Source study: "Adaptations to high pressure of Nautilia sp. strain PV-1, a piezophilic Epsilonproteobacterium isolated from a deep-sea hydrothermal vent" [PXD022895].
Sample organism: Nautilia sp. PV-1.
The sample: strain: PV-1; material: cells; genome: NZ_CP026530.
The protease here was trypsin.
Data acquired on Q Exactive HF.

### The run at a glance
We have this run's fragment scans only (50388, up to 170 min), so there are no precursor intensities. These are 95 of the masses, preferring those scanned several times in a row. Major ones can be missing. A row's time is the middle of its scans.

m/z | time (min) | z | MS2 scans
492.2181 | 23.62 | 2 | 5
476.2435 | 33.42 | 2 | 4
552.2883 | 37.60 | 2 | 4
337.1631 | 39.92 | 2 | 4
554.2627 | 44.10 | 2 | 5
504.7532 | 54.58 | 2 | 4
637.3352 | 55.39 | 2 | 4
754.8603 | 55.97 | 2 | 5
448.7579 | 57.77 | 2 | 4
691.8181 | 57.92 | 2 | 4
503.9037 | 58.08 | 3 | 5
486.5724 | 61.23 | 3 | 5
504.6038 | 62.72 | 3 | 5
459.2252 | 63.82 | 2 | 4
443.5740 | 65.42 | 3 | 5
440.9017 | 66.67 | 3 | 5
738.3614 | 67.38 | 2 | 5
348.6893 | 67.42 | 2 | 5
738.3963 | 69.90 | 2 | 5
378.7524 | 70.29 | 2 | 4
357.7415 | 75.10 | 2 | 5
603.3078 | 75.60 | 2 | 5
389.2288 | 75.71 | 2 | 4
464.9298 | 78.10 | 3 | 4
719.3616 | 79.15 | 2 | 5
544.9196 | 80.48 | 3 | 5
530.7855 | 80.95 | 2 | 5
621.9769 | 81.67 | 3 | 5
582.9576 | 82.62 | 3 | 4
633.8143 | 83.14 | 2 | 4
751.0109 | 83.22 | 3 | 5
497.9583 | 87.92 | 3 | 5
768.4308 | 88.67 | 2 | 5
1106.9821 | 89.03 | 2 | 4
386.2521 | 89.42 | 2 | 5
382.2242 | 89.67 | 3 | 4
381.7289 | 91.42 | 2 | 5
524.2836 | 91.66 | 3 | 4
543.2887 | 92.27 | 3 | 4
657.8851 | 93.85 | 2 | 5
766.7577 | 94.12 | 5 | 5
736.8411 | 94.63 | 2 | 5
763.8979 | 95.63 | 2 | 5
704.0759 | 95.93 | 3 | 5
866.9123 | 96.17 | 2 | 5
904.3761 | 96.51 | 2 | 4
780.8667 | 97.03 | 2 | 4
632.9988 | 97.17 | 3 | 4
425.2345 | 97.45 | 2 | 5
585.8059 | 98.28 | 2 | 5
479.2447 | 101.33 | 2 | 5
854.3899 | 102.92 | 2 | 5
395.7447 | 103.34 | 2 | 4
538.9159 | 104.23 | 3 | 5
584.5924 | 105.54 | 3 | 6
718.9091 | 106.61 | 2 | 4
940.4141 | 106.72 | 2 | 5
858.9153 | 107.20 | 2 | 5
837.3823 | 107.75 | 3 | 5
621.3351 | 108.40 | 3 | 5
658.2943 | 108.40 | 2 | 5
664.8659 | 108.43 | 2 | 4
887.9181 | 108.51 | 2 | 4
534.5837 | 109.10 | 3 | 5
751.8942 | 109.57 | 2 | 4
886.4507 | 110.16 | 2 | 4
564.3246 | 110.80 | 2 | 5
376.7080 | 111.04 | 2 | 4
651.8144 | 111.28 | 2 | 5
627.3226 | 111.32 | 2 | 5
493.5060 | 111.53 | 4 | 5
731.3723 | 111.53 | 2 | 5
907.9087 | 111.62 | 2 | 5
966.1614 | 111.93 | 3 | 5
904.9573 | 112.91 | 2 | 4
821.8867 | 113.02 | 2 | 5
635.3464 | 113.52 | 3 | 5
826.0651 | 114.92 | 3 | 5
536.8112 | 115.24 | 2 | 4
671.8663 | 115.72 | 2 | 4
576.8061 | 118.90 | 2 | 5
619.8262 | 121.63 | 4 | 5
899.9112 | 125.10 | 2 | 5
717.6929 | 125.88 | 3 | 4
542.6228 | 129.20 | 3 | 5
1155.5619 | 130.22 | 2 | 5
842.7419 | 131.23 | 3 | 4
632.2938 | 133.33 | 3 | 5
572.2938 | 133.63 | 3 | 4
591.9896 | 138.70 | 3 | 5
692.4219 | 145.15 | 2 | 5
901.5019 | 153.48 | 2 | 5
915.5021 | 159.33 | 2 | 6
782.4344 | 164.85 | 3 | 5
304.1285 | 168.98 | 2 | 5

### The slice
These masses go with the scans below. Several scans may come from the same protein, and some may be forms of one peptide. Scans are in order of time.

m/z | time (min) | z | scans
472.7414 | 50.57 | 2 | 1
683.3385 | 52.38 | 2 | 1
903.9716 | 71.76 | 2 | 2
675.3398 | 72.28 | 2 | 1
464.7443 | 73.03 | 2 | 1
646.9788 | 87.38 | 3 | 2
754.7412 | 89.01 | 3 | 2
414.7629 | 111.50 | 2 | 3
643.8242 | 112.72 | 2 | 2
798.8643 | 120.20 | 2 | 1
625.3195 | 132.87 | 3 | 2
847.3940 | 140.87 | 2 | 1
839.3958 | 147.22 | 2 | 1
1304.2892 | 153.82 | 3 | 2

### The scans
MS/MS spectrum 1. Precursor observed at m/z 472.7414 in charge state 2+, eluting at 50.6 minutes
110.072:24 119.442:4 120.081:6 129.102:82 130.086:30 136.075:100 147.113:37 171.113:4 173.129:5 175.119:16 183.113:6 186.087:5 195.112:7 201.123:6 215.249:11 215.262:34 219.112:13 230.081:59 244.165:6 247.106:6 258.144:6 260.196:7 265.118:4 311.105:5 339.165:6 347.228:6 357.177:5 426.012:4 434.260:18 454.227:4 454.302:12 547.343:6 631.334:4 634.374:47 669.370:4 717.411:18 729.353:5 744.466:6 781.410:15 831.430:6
Peak labels: 129.102 [y1-H2O] | 130.086 [y1-NH3] | 136.075 [immonium Y] | 147.113 [y1] | 173.129 [internal-SI-CO] | 183.113 [internal-SI-H2O] | 201.123 [internal-SI] | 247.106 [b2-CH4SO] | 260.196 [y2] | 311.105 [b2] | 347.228 [y3] | 434.260 [y4] | 547.343 [y5] | 634.374 [y6] | 717.411 [y7-CH4SO] | 781.410 [y7]
Candidates, best first:
1. YM(ox)SISSIK [0.99]
Protein: Uncharacterized protein (NAMH_0261, B9L7S8, Nautilia profundicola)

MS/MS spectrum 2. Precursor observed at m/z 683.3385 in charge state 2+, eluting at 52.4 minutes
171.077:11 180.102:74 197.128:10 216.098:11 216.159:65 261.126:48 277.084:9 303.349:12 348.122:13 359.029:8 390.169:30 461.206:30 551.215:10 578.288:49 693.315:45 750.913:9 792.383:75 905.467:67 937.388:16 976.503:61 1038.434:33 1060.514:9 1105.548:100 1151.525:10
Peak labels: 197.128 [b2-CH4SO] | 261.126 [b2] | 277.084 [internal-M(ox)E] | 348.122 [internal-M(ox)EA] | 390.169 [b3] | 461.206 [b4] | 578.288 [y5] | 693.315 [y6] | 792.383 [y7] | 905.467 [y8] | 976.503 [y9] | 1105.548 [y10]
Candidates, best first:
1. LM(ox)EAIVDSNTTR [0.99]
Protein: UDP-glucose 6-dehydrogenase (NAMH_1674, B9L6R6, Nautilia profundicola)
Apparently also in the isolation window: NTLTGDTLC(cam)DEK, 2+, precursor 683.81. Ions: 216.098 [b2] | 551.215 [y4] | 937.388 [y8] | 1038.434 [y9] | 1151.525 [y10]

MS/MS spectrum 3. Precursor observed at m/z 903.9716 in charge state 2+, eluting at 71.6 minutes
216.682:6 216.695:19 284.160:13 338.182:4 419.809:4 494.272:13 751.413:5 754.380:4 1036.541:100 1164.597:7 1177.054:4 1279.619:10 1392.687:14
Peak labels: 284.160 [b3-H2O] | 338.182 [y2] | 494.272 [y4] | 751.413 [y7] | 754.380 [b7-NH3] | 1036.541 [y10] | 1164.597 [y11] | 1392.687 [y13]
Candidates, best first:
1. LSTINNQPSTGTVGVYR [0.90]
Protein: UDP-glucose 6-dehydrogenase (NAMH_1674, B9L6R6, Nautilia profundicola)

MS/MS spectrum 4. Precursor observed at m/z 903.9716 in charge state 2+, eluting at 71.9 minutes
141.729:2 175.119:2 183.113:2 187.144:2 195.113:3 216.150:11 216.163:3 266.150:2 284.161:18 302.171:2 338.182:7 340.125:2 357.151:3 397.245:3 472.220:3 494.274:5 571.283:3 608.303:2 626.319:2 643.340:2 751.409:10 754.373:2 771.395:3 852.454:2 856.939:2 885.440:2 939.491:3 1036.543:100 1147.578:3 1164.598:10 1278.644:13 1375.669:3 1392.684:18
The same precursor as scan 3 and at about the same time. Shared peaks include scan 3's y2, y4, y7, y10, y11 and y13.
Peak labels: 175.119 [y1] | 183.113 [b2-H2O] | 284.161 [b3-H2O] | 302.171 [b3] | 338.182 [y2] | 357.151 [internal-NNQ] | 397.245 [b4-H2O] | 494.274 [y4] | 626.319 [b6-NH3] | 643.340 [b6] | 751.409 [y7] | 754.373 [b7-NH3] | 771.395 [b7] | 852.454 [y8] | 939.491 [y9] | 1036.543 [y10] | 1147.578 [y11-NH3] | 1164.598 [y11] | 1278.644 [y12] | 1375.669 [y13-NH3] | 1392.684 [y13]
Candidates, best first:
1. LSTINNQPSTGTVGVYR [0.99]
Protein: UDP-glucose 6-dehydrogenase (NAMH_1674, B9L6R6, Nautilia profundicola)

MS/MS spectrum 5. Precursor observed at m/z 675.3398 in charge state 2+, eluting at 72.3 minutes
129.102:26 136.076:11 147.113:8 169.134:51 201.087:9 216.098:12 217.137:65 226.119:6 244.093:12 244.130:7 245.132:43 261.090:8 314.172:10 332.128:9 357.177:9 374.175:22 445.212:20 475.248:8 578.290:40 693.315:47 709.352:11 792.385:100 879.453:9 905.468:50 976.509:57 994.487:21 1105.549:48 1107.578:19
Compared with scan 2, the neutral mass is about 16.00 Da lighter. Shared peaks include that scan's y5, y6, y7, y8, y9 and y10. Shifted by that mass: that scan's b2 to 245.132, b3 to 374.175, b4 to 445.212.
Peak labels: 201.087 [internal-EA] | 216.098 [internal-NT] | 217.137 [a2] | 245.132 [b2] | 261.090 [internal-ME] | 314.172 [internal-EAI] | 332.128 [internal-MEA] | 374.175 [b3] | 445.212 [b4] | 578.290 [y5] | 693.315 [y6] | 792.385 [y7] | 905.468 [y8] | 976.509 [y9] | 1105.549 [y10]
Candidates, best first:
1. LMEAIVDSNTTR [0.99]
Protein: UDP-glucose 6-dehydrogenase (NAMH_1674, B9L6R6, Nautilia profundicola)
Apparently also in the isolation window: NELDAVAYQAEK, 2+, precursor 675.83. Ions: 147.113 [y1] | 244.093 [b2] | 357.177 [b3] | 475.248 [y4] | 709.352 [y6] | 879.453 [y8] | 994.487 [y9]

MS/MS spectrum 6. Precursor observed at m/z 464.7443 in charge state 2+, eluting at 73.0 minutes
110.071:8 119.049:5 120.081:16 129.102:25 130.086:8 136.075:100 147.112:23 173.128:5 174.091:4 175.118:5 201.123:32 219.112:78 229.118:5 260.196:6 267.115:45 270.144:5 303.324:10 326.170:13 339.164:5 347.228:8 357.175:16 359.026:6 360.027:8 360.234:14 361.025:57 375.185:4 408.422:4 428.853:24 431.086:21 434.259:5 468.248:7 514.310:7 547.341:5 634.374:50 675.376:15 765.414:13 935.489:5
Relative to scan 1, the neutral mass is about 15.99 Da lighter. The peaks in common include scan 1's y1, y2, y3, y4, y5 and y6. Moved by the same mass: scan 1's y7 to 765.414.
Peak labels: 129.102 [y1-H2O] | 130.086 [y1-NH3] | 136.075 [immonium Y] | 147.112 [y1] | 260.196 [y2] | 267.115 [a2] | 347.228 [y3] | 375.185 [internal-SISS] | 434.259 [y4] | 547.341 [y5] | 634.374 [y6] | 765.414 [y7]
Candidates, best first:
1. YMSISSIK [0.99]
Protein: Uncharacterized protein (NAMH_0261, B9L7S8, Nautilia profundicola)

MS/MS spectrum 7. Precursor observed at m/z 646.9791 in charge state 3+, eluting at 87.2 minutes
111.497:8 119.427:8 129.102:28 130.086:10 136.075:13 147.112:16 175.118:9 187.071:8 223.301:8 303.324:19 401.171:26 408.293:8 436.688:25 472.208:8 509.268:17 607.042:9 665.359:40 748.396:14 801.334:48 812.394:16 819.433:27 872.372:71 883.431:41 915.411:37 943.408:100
Peak labels: 129.102 [y1-H2O] | 130.086 [y1-NH3] | 147.112 [y1] | 187.071 [internal-DA] | 401.171 [b7²⁺] | 436.688 [b8²⁺] | 472.208 [b9²⁺] | 509.268 [y4] | 665.359 [y6] | 748.396 [y7-CH4SO] | 801.334 [b7] | 812.394 [y7] | 819.433 [y8-CH4SO] | 872.372 [b8] | 883.431 [y8] | 915.411 [a9] | 943.408 [b9]
Candidates, best first:
1. AVRDDEDAALAM(ox)GVNTFK [0.90]
Protein: Abc transport system permease protein (NAMH_0082, B9L7B5, Nautilia profundicola)

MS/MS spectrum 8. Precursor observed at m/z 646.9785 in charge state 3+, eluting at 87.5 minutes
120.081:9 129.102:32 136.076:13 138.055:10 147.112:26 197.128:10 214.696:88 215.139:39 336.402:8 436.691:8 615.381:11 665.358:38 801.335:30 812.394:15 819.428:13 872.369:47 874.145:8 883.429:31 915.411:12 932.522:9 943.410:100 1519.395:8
Same precursor as scan 7 and at about the same time. Shared peaks include scan 7's b7, b8, b8²⁺, b9, y1, y6, y7 and y8.
Peak labels: 120.081 [immonium F] | 129.102 [y1-H2O] | 147.112 [y1] | 436.691 [b8²⁺] | 665.358 [y6] | 801.335 [b7] | 812.394 [y7] | 819.428 [y8-CH4SO] | 872.369 [b8] | 883.429 [y8] | 915.411 [a9] | 932.522 [y9-CH4SO] | 943.410 [b9]
Candidates, best first:
1. AVRDDEDAALAM(ox)GVNTFK [0.90]
Protein: Abc transport system permease protein (NAMH_0082, B9L7B5, Nautilia profundicola)

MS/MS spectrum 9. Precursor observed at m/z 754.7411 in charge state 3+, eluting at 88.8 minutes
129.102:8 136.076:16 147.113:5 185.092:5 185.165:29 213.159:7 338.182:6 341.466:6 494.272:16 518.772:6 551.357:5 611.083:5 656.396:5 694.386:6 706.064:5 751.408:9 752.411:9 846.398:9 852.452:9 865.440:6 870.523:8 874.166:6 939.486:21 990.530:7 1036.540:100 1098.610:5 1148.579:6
Against scan 3, the neutral mass is about 455.27 Da heavier. Shared peaks include that scan's y2, y4, y7 and y10.
Peak labels: 136.076 [immonium Y] | 185.092 [internal-PS] | 185.165 [a2] | 213.159 [b2] | 338.182 [y2] | 494.272 [y4] | 518.772 [y10²⁺] | 551.357 [b5-H2O] | 656.396 [b6] | 694.386 [y6] | 751.408 [y7] | 852.452 [y8] | 870.523 [b8] | 939.486 [y9] | 1036.540 [y10] | 1098.610 [b10]
Candidates, best first:
1. VLDKLSTINNQPSTGTVGVYR [0.99]
Protein: UDP-glucose 6-dehydrogenase (NAMH_1674, B9L6R6, Nautilia profundicola)

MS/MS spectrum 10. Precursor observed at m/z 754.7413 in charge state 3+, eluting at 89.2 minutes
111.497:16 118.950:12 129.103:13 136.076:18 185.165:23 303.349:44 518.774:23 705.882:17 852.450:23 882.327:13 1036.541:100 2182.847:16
The same precursor as scan 9 and at about the same time. Shared peaks include that scan's y8, y10 and y10²⁺.
Peak labels: 136.076 [immonium Y] | 185.165 [a2] | 518.774 [y10²⁺] | 705.882 [b13²⁺] | 852.450 [y8] | 1036.541 [y10]
Candidates, best first:
1. VLDKLSTINNQPSTGTVGVYR [0.60]
2. something unlisted [0.40]
Protein: UDP-glucose 6-dehydrogenase (NAMH_1674, B9L6R6, Nautilia profundicola), if the peptide is right

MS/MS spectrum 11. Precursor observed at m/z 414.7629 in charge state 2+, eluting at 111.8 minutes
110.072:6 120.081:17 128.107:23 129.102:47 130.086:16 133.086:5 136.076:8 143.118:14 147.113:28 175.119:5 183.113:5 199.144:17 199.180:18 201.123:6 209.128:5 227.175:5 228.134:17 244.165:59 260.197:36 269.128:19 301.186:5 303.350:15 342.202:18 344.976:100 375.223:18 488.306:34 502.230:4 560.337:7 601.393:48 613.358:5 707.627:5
Peak labels: -
Candidates, best first: no peptide assigned

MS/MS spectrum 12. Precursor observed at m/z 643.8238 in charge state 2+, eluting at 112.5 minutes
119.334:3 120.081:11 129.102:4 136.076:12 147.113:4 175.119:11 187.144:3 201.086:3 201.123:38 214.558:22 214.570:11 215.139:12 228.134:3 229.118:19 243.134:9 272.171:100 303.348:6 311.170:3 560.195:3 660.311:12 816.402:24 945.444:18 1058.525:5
Peak labels: 175.119 [y1] | 201.123 [a2] | 215.139 [internal-IE-CO] | 229.118 [b2] | 243.134 [internal-IE] | 272.171 [y2] | 660.311 [y5] | 816.402 [y7] | 945.444 [y8] | 1058.525 [y9]
Candidates, best first:
1. DIIEGVC(cam)LDPR [0.99]
Protein: UDP-glucose 6-dehydrogenase (NAMH_1674, B9L6R6, Nautilia profundicola)

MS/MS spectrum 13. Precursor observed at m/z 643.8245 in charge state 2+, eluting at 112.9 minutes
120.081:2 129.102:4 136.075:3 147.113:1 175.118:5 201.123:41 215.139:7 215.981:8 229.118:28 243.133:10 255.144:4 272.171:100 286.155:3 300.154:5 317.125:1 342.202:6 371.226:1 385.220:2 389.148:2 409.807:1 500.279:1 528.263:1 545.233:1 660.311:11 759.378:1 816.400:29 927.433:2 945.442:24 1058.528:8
The same precursor as scan 12 and at about the same time. The peaks in common include scan 12's b2, y1, y2, y5, y7, y8 and y9.
Peak labels: 175.118 [y1] | 201.123 [a2] | 215.139 [internal-IE-CO] | 229.118 [b2] | 243.133 [internal-IE] | 255.144 [y2-NH3] | 272.171 [y2] | 300.154 [internal-IEG] | 317.125 [internal-GVC(cam)] | 342.202 [b3] | 389.148 [internal-C(cam)LD] | 500.279 [y4] | 528.263 [b5] | 660.311 [y5] | 759.378 [y6] | 816.400 [y7] | 927.433 [y8-H2O] | 945.442 [y8] | 1058.528 [y9]
Candidates, best first:
1. DIIEGVC(cam)LDPR [0.99]
Protein: UDP-glucose 6-dehydrogenase (NAMH_1674, B9L6R6, Nautilia profundicola)

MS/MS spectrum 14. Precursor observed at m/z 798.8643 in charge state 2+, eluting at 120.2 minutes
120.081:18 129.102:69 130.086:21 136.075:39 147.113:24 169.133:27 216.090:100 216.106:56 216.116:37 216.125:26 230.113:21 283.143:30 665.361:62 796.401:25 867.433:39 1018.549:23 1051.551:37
Peak labels: 120.081 [immonium F] | 129.102 [y1-H2O] | 130.086 [y1-NH3] | 147.113 [y1] | 665.361 [y6] | 796.401 [y7] | 867.433 [y8] | 1051.551 [y10]
Candidates, best first:
1. DDEDAALAMGVNTFK [0.90]
Protein: Abc transport system permease protein (NAMH_0082, B9L7B5, Nautilia profundicola)

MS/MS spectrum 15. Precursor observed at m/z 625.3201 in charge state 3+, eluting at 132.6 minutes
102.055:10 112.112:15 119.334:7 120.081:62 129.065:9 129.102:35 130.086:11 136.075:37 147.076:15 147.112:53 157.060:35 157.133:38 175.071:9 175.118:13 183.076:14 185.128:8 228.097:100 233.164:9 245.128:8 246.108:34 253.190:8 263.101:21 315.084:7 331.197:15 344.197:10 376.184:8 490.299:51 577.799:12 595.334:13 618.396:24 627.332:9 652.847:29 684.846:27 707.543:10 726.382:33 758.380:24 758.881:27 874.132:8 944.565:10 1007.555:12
Peak labels: 102.055 [immonium E] | 120.081 [immonium F] | 129.102 [y1-H2O] | 130.086 [y1-NH3] | 147.076 [a2] | 147.112 [y1] | 157.060 [b2-H2O] | 157.133 [internal-AI-CO] | 175.071 [b2] | 185.128 [internal-AI] | 228.097 [b3-H2O] | 245.128 [internal-PF] | 246.108 [b3] | 263.101 [internal-FD] | 344.197 [internal-PFV] | 376.184 [internal-IFD] | 490.299 [y4] | 577.799 [y9²⁺] | 595.334 [y10-CH4SO²⁺] | 618.396 [y5] | 627.332 [y10²⁺] | 652.847 [y11-CH4SO²⁺] | 684.846 [y11²⁺] | 726.382 [y12-CH4SO²⁺] | 758.380 [y12²⁺] | 758.881 [y12²⁺ isotope] | 1007.555 [y8]
Candidates, best first:
1. SSAIFDVM(ox)EM(ox)LKPFVK [0.99]
Protein: UDP-glucose 6-dehydrogenase (NAMH_1674, B9L6R6, Nautilia profundicola)

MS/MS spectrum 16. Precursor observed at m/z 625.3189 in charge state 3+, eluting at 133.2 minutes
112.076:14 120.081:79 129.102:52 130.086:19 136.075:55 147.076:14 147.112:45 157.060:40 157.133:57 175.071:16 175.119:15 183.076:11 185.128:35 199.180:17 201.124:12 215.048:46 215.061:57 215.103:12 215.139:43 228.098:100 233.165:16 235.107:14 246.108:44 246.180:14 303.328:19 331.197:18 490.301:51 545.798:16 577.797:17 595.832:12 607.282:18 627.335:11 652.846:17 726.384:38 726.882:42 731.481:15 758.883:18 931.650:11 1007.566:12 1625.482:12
The same precursor as scan 15. The peaks in common include scan 15's b2, b3, y1, y4, y8, y9²⁺ and y10²⁺.
Peak labels: 120.081 [immonium F] | 129.102 [y1-H2O] | 130.086 [y1-NH3] | 147.076 [a2] | 147.112 [y1] | 157.060 [b2-H2O] | 157.133 [internal-AI-CO] | 175.071 [b2] | 185.128 [internal-AI] | 215.103 [internal-DV] | 228.098 [b3-H2O] | 246.108 [b3] | 246.180 [y2] | 490.301 [y4] | 545.798 [y9-CH4SO²⁺] | 577.797 [y9²⁺] | 627.335 [y10²⁺] | 731.481 [y6] | 1007.566 [y8]
Candidates, best first:
1. SSAIFDVM(ox)EM(ox)LKPFVK [0.99]
Protein: UDP-glucose 6-dehydrogenase (NAMH_1674, B9L6R6, Nautilia profundicola)

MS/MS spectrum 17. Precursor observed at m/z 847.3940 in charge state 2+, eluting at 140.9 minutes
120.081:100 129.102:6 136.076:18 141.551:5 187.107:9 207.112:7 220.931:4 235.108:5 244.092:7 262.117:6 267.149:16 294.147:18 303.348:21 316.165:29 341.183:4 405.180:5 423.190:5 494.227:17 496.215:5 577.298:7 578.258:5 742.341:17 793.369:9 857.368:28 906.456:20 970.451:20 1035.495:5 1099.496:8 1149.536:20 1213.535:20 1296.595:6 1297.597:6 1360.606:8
Peak labels: 120.081 [immonium F] | 129.102 [y1-H2O] | 187.107 [b2] | 207.112 [internal-SF-CO] | 235.108 [internal-SF] | 244.092 [internal-NE] | 262.117 [internal-FN] | 294.147 [y2] | 316.165 [b3-H2O] | 405.180 [y3-H2O] | 423.190 [y3] | 494.227 [y4] | 496.215 [internal-SFFN] | 577.298 [y5-CH4SO] | 578.258 [b5-NH3] | 742.341 [y6] | 793.369 [y7-CH4SO] | 857.368 [y7] | 906.456 [y8-CH4SO] | 970.451 [y8] | 1035.495 [y9-CH4SO] | 1099.496 [y9] | 1149.536 [y10-CH4SO] | 1213.535 [y10] | 1360.606 [y11]
Candidates, best first:
1. VSFFNELDTFAEM(ox)K [0.99]
Protein: UDP-glucose 6-dehydrogenase (NAMH_1674, B9L6R6, Nautilia profundicola)

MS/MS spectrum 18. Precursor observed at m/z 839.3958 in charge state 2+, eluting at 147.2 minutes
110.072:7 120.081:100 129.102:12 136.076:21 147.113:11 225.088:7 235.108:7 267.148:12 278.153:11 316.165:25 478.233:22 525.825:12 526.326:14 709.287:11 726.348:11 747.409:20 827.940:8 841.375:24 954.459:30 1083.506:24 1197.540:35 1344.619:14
Relative to scan 17, this peptide measures about 16.00 Da lighter. Moved by the same mass: scan 17's y2 to 278.153, y4 to 478.233, y6 to 726.348, y7 to 841.375, y8 to 954.459.
Peak labels: 120.081 [immonium F] | 129.102 [y1-H2O] | 147.113 [y1] | 235.108 [internal-SF] | 278.153 [y2] | 316.165 [b3-H2O] | 478.233 [y4] | 726.348 [y6] | 841.375 [y7] | 954.459 [y8] | 1083.506 [y9] | 1197.540 [y10] | 1344.619 [y11]
Candidates, best first:
1. VSFFNELDTFAEMK [0.99]
Protein: UDP-glucose 6-dehydrogenase (NAMH_1674, B9L6R6, Nautilia profundicola)

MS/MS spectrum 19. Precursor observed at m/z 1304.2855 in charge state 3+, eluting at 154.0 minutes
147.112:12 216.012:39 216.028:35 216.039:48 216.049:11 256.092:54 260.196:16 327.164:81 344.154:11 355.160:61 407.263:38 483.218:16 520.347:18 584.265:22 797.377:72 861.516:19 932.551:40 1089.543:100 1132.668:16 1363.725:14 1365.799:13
Peak labels: -
Candidates, best first: none found

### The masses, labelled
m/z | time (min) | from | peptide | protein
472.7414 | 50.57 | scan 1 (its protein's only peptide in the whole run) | YM(ox)SISSIK | Uncharacterized protein (B9L7S8) (rests on one peptide)
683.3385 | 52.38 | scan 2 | LM(ox)EAIVDSNTTR | UDP-glucose 6-dehydrogenase (B9L6R6)
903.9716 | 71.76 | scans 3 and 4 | LSTINNQPSTGTVGVYR | UDP-glucose 6-dehydrogenase (B9L6R6)
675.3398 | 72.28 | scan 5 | LMEAIVDSNTTR | UDP-glucose 6-dehydrogenase (B9L6R6)
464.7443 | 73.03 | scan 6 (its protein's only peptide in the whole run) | YMSISSIK | Uncharacterized protein (B9L7S8) (rests on one peptide)
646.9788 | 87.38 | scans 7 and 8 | AVRDDEDAALAM(ox)GVNTFK | Abc transport system permease protein (B9L7B5)
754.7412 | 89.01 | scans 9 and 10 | VLDKLSTINNQPSTGTVGVYR | UDP-glucose 6-dehydrogenase (B9L6R6)
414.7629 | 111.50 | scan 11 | unknown | -
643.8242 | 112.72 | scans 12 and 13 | DIIEGVC(cam)LDPR | UDP-glucose 6-dehydrogenase (B9L6R6)
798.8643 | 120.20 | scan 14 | DDEDAALAMGVNTFK | Abc transport system permease protein (B9L7B5)
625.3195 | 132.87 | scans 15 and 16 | SSAIFDVM(ox)EM(ox)LKPFVK | UDP-glucose 6-dehydrogenase (B9L6R6)
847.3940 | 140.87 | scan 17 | VSFFNELDTFAEM(ox)K | UDP-glucose 6-dehydrogenase (B9L6R6)
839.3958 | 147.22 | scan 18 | VSFFNELDTFAEMK | UDP-glucose 6-dehydrogenase (B9L6R6)
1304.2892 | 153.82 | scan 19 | unknown | -

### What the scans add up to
- Scans 2, 3, 4, 5, 9, 12, 13, 15, 16, 17 and 18: 6 peptides of UDP-glucose 6-dehydrogenase (NAMH_1674, B9L6R6, Nautilia profundicola). These scans cover residues 23-36, 42-52, 89-100, 108-128 and 140-155 of its 212 residues. Scan 10 may belong here too.
- Scans 7, 8 and 14: 2 peptides of Abc transport system permease protein (NAMH_0082, B9L7B5, Nautilia profundicola). These scans cover residues 210-227 of its 350 residues.